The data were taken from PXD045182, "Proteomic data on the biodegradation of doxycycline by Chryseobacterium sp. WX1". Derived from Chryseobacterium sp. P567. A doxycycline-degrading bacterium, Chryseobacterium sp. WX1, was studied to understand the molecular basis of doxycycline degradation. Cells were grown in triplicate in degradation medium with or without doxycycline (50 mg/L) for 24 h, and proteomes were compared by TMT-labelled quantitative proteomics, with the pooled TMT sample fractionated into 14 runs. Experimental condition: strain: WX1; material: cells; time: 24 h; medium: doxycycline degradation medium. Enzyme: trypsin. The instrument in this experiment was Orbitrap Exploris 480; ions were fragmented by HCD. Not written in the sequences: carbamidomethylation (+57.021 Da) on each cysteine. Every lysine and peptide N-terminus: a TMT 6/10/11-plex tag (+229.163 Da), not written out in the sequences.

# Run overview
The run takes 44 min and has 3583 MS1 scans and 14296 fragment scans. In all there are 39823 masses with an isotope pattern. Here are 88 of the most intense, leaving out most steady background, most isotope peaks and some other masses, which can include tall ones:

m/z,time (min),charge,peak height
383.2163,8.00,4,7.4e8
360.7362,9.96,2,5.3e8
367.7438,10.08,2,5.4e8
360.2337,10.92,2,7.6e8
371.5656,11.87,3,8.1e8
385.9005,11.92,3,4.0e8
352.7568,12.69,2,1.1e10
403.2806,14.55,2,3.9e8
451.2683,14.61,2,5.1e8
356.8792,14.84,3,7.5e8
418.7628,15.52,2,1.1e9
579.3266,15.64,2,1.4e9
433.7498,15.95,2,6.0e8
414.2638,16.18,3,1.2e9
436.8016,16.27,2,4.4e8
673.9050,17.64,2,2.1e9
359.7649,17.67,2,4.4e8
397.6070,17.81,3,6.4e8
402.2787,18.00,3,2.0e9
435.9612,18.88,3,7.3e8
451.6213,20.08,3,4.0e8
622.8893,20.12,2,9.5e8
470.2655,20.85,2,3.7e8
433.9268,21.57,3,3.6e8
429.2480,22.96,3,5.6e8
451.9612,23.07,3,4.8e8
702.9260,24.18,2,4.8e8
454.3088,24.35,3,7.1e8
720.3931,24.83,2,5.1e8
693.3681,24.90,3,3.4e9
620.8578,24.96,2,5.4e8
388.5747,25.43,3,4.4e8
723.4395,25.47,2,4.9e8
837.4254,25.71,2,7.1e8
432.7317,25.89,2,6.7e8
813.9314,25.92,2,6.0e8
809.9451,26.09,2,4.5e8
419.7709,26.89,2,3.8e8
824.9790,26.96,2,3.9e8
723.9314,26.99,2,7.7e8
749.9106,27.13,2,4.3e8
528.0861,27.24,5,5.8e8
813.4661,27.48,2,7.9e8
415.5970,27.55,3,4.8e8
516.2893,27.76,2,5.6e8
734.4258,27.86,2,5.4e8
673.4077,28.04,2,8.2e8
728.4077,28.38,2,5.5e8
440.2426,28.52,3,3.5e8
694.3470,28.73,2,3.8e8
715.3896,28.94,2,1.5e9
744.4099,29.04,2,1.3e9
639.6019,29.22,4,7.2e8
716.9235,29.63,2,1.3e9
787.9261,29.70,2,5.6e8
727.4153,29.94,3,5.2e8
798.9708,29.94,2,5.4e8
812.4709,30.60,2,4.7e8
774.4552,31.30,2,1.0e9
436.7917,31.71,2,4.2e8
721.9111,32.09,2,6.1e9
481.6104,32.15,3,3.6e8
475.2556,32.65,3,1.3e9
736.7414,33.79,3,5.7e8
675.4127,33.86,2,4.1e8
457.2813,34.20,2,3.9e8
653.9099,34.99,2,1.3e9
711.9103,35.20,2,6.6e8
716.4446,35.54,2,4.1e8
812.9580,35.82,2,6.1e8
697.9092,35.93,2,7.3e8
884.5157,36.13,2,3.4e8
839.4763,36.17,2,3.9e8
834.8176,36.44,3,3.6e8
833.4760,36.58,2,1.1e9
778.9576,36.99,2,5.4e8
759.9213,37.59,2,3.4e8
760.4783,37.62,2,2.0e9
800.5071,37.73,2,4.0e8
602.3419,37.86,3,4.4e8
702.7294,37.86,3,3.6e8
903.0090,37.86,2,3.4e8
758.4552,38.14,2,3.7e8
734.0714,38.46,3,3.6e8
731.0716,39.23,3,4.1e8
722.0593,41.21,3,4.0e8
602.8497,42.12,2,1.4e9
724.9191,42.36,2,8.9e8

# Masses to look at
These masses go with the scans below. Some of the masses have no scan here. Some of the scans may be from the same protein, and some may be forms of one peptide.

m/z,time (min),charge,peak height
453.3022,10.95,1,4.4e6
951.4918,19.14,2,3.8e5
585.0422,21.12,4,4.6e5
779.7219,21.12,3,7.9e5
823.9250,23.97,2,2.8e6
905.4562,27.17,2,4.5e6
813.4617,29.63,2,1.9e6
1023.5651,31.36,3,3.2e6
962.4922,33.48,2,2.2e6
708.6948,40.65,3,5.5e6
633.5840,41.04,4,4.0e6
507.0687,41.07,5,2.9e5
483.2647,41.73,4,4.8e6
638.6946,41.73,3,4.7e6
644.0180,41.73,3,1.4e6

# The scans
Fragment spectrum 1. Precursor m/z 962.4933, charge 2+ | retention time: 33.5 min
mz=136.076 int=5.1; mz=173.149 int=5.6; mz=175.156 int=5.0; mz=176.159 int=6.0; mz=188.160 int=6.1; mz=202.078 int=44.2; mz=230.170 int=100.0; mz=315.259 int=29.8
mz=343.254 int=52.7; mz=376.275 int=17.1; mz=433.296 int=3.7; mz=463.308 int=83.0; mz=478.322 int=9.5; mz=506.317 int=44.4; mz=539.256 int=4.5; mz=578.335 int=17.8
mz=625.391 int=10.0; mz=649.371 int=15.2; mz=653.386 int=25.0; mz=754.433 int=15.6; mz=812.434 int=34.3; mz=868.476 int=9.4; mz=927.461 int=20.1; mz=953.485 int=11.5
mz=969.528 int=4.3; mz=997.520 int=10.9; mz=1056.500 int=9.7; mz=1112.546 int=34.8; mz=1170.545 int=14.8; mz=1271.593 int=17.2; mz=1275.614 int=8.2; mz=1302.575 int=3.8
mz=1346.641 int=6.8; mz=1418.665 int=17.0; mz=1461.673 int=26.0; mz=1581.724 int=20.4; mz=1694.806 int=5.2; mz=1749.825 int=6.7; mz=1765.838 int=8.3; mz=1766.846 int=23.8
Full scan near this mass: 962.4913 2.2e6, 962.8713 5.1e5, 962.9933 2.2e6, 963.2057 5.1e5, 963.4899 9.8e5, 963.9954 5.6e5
Marked peaks: 230.170 [whole tag] | 463.308 [y2] | 343.254 [b1] | 506.317 [b2] | 1112.546 [b7] | 812.434 [y5] | 315.259 [a1] | 1461.673 [b10] | 653.386 [b3] | 1581.724 [y11] | 927.461 [y6] | 578.335 [y3] | 1271.593 [y9] | 376.275 [y1] | 1418.665 [y10] | 754.433 [b4] | 649.371 [y4] | 1170.545 [y8] | 953.485 [prec-H2O++] | 997.520 [b6] | 625.391 [a3] | 1056.500 [y7] | 478.322 [a2] | 868.476 [b5] | 1275.614 [b8] | 1346.641 [b9] | 136.076 [imm(Y)] | 969.528 [a6]
Putative peptide: LYFTNEDYAN(+0.98)SK [high, 99%]
Protein: Tetratricopeptide repeat protein (EU348_01945, A0A411DI06, Chryseobacterium indologenes)

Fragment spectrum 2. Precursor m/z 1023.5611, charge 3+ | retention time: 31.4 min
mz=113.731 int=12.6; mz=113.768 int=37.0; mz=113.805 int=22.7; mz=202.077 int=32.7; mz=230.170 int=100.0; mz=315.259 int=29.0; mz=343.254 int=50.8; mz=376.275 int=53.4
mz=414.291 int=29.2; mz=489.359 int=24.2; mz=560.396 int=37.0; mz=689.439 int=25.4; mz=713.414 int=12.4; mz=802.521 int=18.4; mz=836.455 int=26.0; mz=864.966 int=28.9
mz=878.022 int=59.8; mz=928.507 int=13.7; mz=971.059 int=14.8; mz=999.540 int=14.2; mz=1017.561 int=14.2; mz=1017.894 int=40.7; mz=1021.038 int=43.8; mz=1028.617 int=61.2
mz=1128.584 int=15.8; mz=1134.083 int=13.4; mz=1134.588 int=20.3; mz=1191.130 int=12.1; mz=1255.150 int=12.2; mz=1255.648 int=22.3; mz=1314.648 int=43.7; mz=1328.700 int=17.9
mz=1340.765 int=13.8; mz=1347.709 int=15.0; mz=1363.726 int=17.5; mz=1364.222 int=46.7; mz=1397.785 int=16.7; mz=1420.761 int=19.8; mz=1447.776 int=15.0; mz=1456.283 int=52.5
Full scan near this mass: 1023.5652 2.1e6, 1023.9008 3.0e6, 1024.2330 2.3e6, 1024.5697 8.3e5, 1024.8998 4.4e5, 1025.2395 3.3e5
Marked peaks: 230.170 [whole tag] | 1028.617 [y7] | 878.022 [y12++] | 376.275 [y1] | 343.254 [b1] | 1364.222 [y24++ 13C] | 1021.038 [b18++] | 1314.648 [b13] | 1017.894 [prec-NH3+++] | 560.396 [y3] | 414.291 [b2] | 315.259 [a1] | 864.966 [b15++] | 836.455 [b14++] | 689.439 [y4] | 489.359 [y2] | 1255.648 [b22++ 13C] | 1134.588 [b20++ 13C] | 802.521 [y5] | 1363.726 [y24++] | 1397.785 [y11] | 1128.584 [b11] | 971.059 [y14++] | 999.540 [b10] | 1017.561 [prec-H2O+++] | 1340.765 [y10] | 928.507 [b9] | 1134.083 [b20++] | 713.414 [b7] | 1255.150 [b22++]
Putative peptide: IAGGGGASQAEADKGPTNPEIEALK [high, 99%]
Protein: Tetratricopeptide repeat protein (EU348_01945, A0A411DI06, Chryseobacterium indologenes)

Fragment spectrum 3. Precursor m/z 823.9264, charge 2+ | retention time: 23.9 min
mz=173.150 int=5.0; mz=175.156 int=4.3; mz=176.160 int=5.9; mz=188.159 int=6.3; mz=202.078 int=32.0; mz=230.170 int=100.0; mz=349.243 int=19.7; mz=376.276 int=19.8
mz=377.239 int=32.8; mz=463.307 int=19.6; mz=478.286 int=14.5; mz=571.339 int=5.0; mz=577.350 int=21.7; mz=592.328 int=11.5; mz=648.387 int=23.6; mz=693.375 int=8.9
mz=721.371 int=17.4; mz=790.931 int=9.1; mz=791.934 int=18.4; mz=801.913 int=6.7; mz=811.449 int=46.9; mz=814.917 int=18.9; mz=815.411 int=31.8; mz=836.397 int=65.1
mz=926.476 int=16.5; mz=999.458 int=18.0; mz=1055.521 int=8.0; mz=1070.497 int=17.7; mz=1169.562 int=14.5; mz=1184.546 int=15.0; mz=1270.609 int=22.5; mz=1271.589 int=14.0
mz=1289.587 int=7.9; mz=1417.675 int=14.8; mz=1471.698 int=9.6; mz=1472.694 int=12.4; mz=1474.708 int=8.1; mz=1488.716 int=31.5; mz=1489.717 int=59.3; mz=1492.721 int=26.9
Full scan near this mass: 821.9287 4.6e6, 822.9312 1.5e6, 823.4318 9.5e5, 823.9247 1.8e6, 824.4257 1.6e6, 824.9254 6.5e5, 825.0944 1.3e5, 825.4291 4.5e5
Against scan 1, this peptide measures about 277.13 Da lighter. The peaks in common include scan 1's y1 and y2. Moved by the same mass: that scan's b10 to 1184.546 (b8 here).
Marked peaks: 230.170 [whole tag] | 836.397 [b5] | 811.449 [y5] | 377.239 [b1] | 815.411 [prec-NH3++] | 648.387 [y4] | 1270.609 [y9] | 577.350 [y3] | 376.276 [y1] | 349.243 [a1] | 463.307 [y2] | 814.917 [prec-H2O++] | 999.458 [b6] | 1070.497 [b7] | 721.371 [b4] | 926.476 [y6] | 1184.546 [b8] | 1169.562 [y8] | 478.286 [b2] | 592.328 [b3] | 693.375 [a4] | 1055.521 [y7]
Putative peptide: FTNEDYANSK [high, 99%]
Protein: Tetratricopeptide repeat protein (EU348_01945, A0A411DI06, Chryseobacterium indologenes)

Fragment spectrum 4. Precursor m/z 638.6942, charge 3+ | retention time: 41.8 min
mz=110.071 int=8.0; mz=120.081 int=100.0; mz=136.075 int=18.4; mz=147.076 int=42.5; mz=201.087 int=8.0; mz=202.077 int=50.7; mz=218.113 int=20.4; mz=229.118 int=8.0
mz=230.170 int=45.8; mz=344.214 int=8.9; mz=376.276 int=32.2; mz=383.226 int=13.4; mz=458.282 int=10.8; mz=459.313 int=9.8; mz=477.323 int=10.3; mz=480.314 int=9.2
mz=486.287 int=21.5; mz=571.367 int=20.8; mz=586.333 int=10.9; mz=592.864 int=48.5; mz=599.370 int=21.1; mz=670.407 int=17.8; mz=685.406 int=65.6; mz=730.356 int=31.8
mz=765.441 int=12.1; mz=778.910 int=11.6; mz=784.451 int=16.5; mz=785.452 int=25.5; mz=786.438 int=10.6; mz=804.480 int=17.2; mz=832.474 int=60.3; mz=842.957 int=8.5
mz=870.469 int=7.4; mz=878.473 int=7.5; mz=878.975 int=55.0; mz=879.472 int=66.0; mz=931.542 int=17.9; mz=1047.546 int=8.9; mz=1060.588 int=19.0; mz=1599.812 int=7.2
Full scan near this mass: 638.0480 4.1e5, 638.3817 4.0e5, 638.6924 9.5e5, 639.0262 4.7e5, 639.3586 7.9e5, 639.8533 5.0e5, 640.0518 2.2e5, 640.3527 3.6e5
Marked peaks: no assignments
Putative peptide: no peptide assigned

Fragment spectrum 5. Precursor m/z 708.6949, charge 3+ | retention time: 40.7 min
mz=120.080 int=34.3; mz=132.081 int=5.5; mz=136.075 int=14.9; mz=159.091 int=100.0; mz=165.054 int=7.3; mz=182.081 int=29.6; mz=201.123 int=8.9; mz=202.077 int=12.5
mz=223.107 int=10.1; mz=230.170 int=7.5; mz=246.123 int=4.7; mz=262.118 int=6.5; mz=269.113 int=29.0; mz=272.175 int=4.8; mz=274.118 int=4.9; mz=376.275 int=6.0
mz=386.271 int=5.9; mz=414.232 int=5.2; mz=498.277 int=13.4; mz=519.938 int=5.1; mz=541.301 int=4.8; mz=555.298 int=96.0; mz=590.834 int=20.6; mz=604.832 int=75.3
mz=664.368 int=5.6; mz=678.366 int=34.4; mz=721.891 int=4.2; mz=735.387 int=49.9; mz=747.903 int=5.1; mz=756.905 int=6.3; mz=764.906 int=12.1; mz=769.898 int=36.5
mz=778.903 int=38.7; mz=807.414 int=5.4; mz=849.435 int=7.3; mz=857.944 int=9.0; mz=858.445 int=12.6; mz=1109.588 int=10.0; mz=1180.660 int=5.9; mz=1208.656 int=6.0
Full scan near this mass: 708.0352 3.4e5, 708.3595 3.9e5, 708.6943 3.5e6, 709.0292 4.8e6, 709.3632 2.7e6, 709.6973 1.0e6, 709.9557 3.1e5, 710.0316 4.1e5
Marked peaks: 159.091 [imm(W)] | 555.298 [b9++] | 604.832 [b10++] | 735.387 [b12++] | 778.903 [b13++] | 769.898 [b13-H2O++] | 678.366 [b11++] | 120.080 [imm(F)] | 182.081 [y1] | 269.113 [y2] | 136.075 [imm(Y)] | 498.277 [b8++] | 1109.588 [b9] | 201.123 [internal IS] | 230.170 [whole tag] | 262.118 [internal FN] | 1208.656 [b10] | 1180.660 [a10] | 386.271 [b1] | 414.232 [b6++] | 274.118 [internal SW] | 246.123 [internal SW-CO]
Putative peptide: RPESAGPANVFNSWISY [high, 99%]
Protein: TonB-dependent siderophore receptor (EU348_10515, A0A411DMP3, Chryseobacterium indologenes)

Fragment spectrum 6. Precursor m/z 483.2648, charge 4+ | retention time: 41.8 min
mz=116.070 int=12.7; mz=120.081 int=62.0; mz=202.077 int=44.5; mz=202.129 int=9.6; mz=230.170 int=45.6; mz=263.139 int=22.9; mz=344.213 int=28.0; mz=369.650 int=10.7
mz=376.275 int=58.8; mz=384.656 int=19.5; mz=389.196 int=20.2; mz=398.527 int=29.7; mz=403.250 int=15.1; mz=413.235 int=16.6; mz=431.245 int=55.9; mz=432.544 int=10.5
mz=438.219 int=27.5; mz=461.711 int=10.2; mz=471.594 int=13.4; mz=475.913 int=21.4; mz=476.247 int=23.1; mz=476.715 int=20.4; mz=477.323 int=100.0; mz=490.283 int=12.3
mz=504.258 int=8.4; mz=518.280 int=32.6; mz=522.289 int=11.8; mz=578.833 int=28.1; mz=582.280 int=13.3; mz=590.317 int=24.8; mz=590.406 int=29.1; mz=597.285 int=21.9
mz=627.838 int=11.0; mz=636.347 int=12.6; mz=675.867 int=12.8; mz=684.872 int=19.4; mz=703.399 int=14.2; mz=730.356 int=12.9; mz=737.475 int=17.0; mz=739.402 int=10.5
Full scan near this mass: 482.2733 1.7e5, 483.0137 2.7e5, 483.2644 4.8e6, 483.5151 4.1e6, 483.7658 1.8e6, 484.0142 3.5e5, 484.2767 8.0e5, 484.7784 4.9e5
Marked peaks: 477.323 [y2] | 120.081 [imm(F)] | 376.275 [y1] | 431.245 [b2] | 230.170 [whole tag] | 518.280 [b3] | 590.406 [y3] | 344.213 [b1] | 737.475 [y4] | 413.235 [b2-H2O] | 403.250 [a2] | 490.283 [a3]
Putative peptide: NSSPDLAIQFLTK plus a calcium ion in place of two protons (+37.947 Da), site not determined [fairly high, 90%]
Protein: Tetratricopeptide repeat protein (EU348_01945, A0A411DI06, Chryseobacterium indologenes)

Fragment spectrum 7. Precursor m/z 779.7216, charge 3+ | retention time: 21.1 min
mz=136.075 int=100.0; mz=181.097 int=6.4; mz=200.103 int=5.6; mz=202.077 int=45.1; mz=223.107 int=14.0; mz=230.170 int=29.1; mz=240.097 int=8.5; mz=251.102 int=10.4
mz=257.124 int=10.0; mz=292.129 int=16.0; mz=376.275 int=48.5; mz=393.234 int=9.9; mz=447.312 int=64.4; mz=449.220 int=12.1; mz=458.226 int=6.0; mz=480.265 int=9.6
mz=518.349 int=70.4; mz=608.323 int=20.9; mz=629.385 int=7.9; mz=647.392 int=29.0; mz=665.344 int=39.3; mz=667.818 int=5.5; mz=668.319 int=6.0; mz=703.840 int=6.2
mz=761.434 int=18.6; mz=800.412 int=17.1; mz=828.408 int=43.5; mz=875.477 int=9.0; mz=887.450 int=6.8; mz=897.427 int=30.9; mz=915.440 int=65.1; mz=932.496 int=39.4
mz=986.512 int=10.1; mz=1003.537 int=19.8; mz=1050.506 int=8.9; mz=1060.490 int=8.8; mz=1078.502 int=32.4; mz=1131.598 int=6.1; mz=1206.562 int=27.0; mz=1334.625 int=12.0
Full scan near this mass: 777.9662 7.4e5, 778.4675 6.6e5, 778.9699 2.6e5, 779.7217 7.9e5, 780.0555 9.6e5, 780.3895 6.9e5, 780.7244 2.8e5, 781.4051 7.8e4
Marked peaks: 136.075 [imm(Y)] | 518.349 [y3] | 915.440 [b6] | 447.312 [y2] | 376.275 [y1] | 828.408 [b5] | 932.496 [y7] | 665.344 [b4] | 1078.502 [b7] | 897.427 [b6-H2O] | 230.170 [whole tag] | 647.392 [y4] | 1206.562 [b8] | 608.323 [b3] | 1003.537 [y8] | 761.434 [y5] | 800.412 [a5] | 292.129 [internal YQ] | 223.107 [internal YS-CO] | 1334.625 [b9] | 251.102 [internal YS] | 986.512 [y8-NH3] | 257.124 [internal QQ] | 393.234 [b1] | 480.265 [b2] | 875.477 [y6] | 1050.506 [a7] | 1060.490 [b7-H2O] | 629.385 [y4-H2O] | 887.450 [a6] | 1131.598 [y9] | 200.103 [internal QA]
Putative peptide: YSQGYSYQQAGNNEAAK [high, 99%]
Protein: Tetratricopeptide repeat protein (EU348_01945, A0A411DI06, Chryseobacterium indologenes)

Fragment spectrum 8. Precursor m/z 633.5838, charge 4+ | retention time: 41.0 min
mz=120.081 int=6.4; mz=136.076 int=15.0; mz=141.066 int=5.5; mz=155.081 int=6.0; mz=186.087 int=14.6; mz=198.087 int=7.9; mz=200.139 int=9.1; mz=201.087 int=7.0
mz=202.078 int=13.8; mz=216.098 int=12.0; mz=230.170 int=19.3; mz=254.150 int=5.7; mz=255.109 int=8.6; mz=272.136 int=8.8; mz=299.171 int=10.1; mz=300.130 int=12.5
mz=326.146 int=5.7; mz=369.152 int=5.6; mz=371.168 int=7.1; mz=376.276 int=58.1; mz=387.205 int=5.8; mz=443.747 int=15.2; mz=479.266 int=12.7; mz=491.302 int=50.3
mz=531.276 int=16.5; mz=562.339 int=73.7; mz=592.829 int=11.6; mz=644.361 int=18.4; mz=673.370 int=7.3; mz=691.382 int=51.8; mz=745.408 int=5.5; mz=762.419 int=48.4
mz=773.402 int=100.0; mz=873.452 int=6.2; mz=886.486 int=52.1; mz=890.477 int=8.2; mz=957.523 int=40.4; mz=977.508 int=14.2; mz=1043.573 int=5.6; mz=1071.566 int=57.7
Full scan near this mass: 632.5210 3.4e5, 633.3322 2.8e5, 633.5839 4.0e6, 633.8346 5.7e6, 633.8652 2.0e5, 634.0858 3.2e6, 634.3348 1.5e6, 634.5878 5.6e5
Marked peaks: 773.402 [b4] | 562.339 [y3] | 376.276 [y1] | 1071.566 [b7] | 886.486 [b5] | 691.382 [y4] | 491.302 [y2] | 762.419 [y5] | 957.523 [b6] | 230.170 [whole tag] | 644.361 [b3] | 531.276 [b2] | 186.087 [internal AN] | 977.508 [y7] | 216.098 [internal SQ] | 299.171 [internal LAN] | 890.477 [y6] | 198.087 [internal SQ-H2O] | 673.370 [y4-H2O] | 201.087 [internal AE] | 873.452 [y6-NH3] | 1043.573 [a7] | 745.408 [a4]
Putative peptide: WDLELANIAGGGGASQAEADK [high, 99%]
Protein: Tetratricopeptide repeat protein (EU348_01945, A0A411DI06, Chryseobacterium indologenes)

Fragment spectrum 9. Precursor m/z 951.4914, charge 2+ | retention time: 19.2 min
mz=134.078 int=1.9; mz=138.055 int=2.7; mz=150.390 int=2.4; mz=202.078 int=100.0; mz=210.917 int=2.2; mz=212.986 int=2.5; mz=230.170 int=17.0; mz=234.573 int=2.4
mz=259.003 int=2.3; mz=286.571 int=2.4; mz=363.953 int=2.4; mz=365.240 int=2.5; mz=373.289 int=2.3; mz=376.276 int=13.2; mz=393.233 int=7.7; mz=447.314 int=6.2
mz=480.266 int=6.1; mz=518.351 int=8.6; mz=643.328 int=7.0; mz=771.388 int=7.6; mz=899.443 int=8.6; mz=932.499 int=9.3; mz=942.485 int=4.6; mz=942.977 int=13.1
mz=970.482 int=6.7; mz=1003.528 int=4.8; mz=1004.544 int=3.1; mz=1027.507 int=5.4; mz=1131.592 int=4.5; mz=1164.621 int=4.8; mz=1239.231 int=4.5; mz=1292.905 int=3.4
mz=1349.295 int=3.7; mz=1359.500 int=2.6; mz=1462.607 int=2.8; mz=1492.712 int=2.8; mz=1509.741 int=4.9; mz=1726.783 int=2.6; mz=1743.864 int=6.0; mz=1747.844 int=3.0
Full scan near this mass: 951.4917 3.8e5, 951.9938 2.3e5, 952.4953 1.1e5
Compared with scan 7, the neutral mass is about 435.17 Da lighter. The peaks in common include that scan's b1, b2, y1, y2, y3, y7, y8 and y9. Shifted by that mass: scan 7's b7 to 643.328 (b3 here), b8 to 771.388 (b4 here), b9 to 899.443 (b5 here).
Marked peaks: 230.170 [whole tag] | 376.276 [y1] | 942.977 [prec-NH3++] | 932.499 [y7] | 518.351 [y3] | 899.443 [b5] | 393.233 [b1] | 771.388 [b4] | 643.328 [b3] | 970.482 [b6] | 447.314 [y2] | 480.266 [b2] | 1027.507 [b7] | 1509.741 [y12] | 1003.528 [y8] | 942.485 [prec-H2O++] | 1131.592 [y9] | 1492.712 [y12-NH3] | 365.240 [a1]
Putative peptide: YSYQQAGNNEAAK [high, 99%]
Protein: Tetratricopeptide repeat protein (EU348_01945, A0A411DI06, Chryseobacterium indologenes)

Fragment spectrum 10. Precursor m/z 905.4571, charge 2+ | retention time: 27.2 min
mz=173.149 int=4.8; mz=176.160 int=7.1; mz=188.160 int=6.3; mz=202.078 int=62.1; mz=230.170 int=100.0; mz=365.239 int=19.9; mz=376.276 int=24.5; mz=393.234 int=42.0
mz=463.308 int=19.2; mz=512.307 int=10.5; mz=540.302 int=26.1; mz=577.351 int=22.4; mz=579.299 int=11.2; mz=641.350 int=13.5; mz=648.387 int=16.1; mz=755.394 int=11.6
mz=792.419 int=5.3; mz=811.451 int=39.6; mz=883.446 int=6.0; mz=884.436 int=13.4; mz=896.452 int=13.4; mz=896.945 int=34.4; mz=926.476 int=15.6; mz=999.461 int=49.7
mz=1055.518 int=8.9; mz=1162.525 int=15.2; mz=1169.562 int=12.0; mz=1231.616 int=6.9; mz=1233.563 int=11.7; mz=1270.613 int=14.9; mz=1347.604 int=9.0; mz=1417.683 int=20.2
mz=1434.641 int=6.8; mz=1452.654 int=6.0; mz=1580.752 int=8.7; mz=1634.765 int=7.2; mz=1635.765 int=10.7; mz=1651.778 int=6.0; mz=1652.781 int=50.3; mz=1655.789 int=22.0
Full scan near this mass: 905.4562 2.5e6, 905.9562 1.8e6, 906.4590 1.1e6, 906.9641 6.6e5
Compared with scan 3, the neutral mass is about 163.06 Da heavier. The peaks in common include that scan's y2, y3, y4, y5, y6, y7, y8 and y9. Moved by the same mass: scan 3's b1 to 540.302 (b2 here), b2 to 641.350 (b3 here), b3 to 755.394 (b4 here), b4 to 884.436 (b5 here), b5 to 999.461 (b6 here).
Marked peaks: 230.170 [whole tag] | 999.461 [b6] | 393.234 [b1] | 811.451 [y5] | 896.945 [prec-NH3++] | 540.302 [b2] | 376.276 [y1] | 577.351 [y3] | 1417.683 [y10] | 365.239 [a1] | 463.308 [y2] | 648.387 [y4] | 926.476 [y6] | 1162.525 [b7] | 1270.613 [y9] | 641.350 [b3] | 884.436 [b5] | 896.452 [prec-H2O++] | 1169.562 [y8] | 1233.563 [b8] | 755.394 [b4] | 512.307 [a2] | 1347.604 [b9] | 1055.518 [y7] | 1434.641 [b10]
Putative peptide: YFTNEDYANSK [high, 99%]
Protein: Tetratricopeptide repeat protein (EU348_01945, A0A411DI06, Chryseobacterium indologenes)

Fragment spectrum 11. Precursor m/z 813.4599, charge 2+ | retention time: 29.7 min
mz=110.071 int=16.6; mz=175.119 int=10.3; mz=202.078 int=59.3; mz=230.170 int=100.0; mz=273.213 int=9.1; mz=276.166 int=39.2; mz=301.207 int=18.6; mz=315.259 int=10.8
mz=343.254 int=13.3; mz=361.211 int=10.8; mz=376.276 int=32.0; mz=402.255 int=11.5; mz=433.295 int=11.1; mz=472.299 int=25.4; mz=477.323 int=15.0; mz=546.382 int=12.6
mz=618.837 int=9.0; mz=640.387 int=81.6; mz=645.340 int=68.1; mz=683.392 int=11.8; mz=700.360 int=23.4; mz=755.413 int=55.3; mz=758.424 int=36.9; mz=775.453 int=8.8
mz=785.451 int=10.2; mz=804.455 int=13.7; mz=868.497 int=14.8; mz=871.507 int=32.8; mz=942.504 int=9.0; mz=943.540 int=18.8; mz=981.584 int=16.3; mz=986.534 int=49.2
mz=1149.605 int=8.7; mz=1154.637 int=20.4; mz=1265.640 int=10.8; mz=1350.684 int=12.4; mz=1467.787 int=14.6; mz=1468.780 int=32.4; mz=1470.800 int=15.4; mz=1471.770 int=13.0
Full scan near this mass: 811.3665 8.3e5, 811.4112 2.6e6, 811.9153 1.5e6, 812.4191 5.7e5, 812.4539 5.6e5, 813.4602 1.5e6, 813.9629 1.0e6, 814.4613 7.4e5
Marked peaks: 230.170 [whole tag] | 640.387 [y3] | 645.340 [b4] | 755.413 [y4] | 986.534 [b7] | 758.424 [b5] | 871.507 [b6] | 376.276 [y1] | 301.207 [b1] | 981.584 [y6] | 477.323 [y2] | 868.497 [y5] | 804.455 [prec-H2O++] | 402.255 [b2] | 273.213 [a1] | 1149.605 [b8]
Putative peptide: ATQDLIN(+0.98)YTK [high, 99%]
Protein: Tetratricopeptide repeat protein (EU348_01945, A0A411DI06, Chryseobacterium indologenes)

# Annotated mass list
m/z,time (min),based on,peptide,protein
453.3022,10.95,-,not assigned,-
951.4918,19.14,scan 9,YSYQQAGNNEAAK,Tetratricopeptide repeat protein (A0A411DI06)
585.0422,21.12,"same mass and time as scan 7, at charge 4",YSQGYSYQQAGNNEAAK,Tetratricopeptide repeat protein (A0A411DI06)
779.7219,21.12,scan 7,YSQGYSYQQAGNNEAAK,Tetratricopeptide repeat protein (A0A411DI06)
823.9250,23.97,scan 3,FTNEDYANSK,Tetratricopeptide repeat protein (A0A411DI06)
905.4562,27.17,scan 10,YFTNEDYANSK,Tetratricopeptide repeat protein (A0A411DI06)
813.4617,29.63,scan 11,ATQDLIN(+0.98)YTK,Tetratricopeptide repeat protein (A0A411DI06)
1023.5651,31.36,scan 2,IAGGGGASQAEADKGPTNPEIEALK,Tetratricopeptide repeat protein (A0A411DI06)
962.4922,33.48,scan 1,LYFTNEDYAN(+0.98)SK,Tetratricopeptide repeat protein (A0A411DI06)
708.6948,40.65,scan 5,RPESAGPANVFNSWISY,TonB-dependent siderophore receptor (A0A411DMP3)
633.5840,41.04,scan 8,WDLELANIAGGGGASQAEADK,Tetratricopeptide repeat protein (A0A411DI06)
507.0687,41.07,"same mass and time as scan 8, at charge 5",WDLELANIAGGGGASQAEADK,Tetratricopeptide repeat protein (A0A411DI06)
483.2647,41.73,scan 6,NSSPDLAIQFLTK + a calcium ion in place of two protons (+37.947 Da) (site open),Tetratricopeptide repeat protein (A0A411DI06)
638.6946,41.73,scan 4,not assigned,-
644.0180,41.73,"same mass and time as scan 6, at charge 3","NSSPDLAIQFLTK plus a calcium ion in place of two protons (+37.947 Da), site not determined",Tetratricopeptide repeat protein (A0A411DI06)

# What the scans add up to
- Scans 1, 2, 3, 6, 7, 8, 9, 10 and 11: 9 peptides of Tetratricopeptide repeat protein (EU348_01945, A0A411DI06, Chryseobacterium indologenes). These scans cover residues 145-157, 256-265, 280-291, 388-419 and 467-483 of its 550 residues.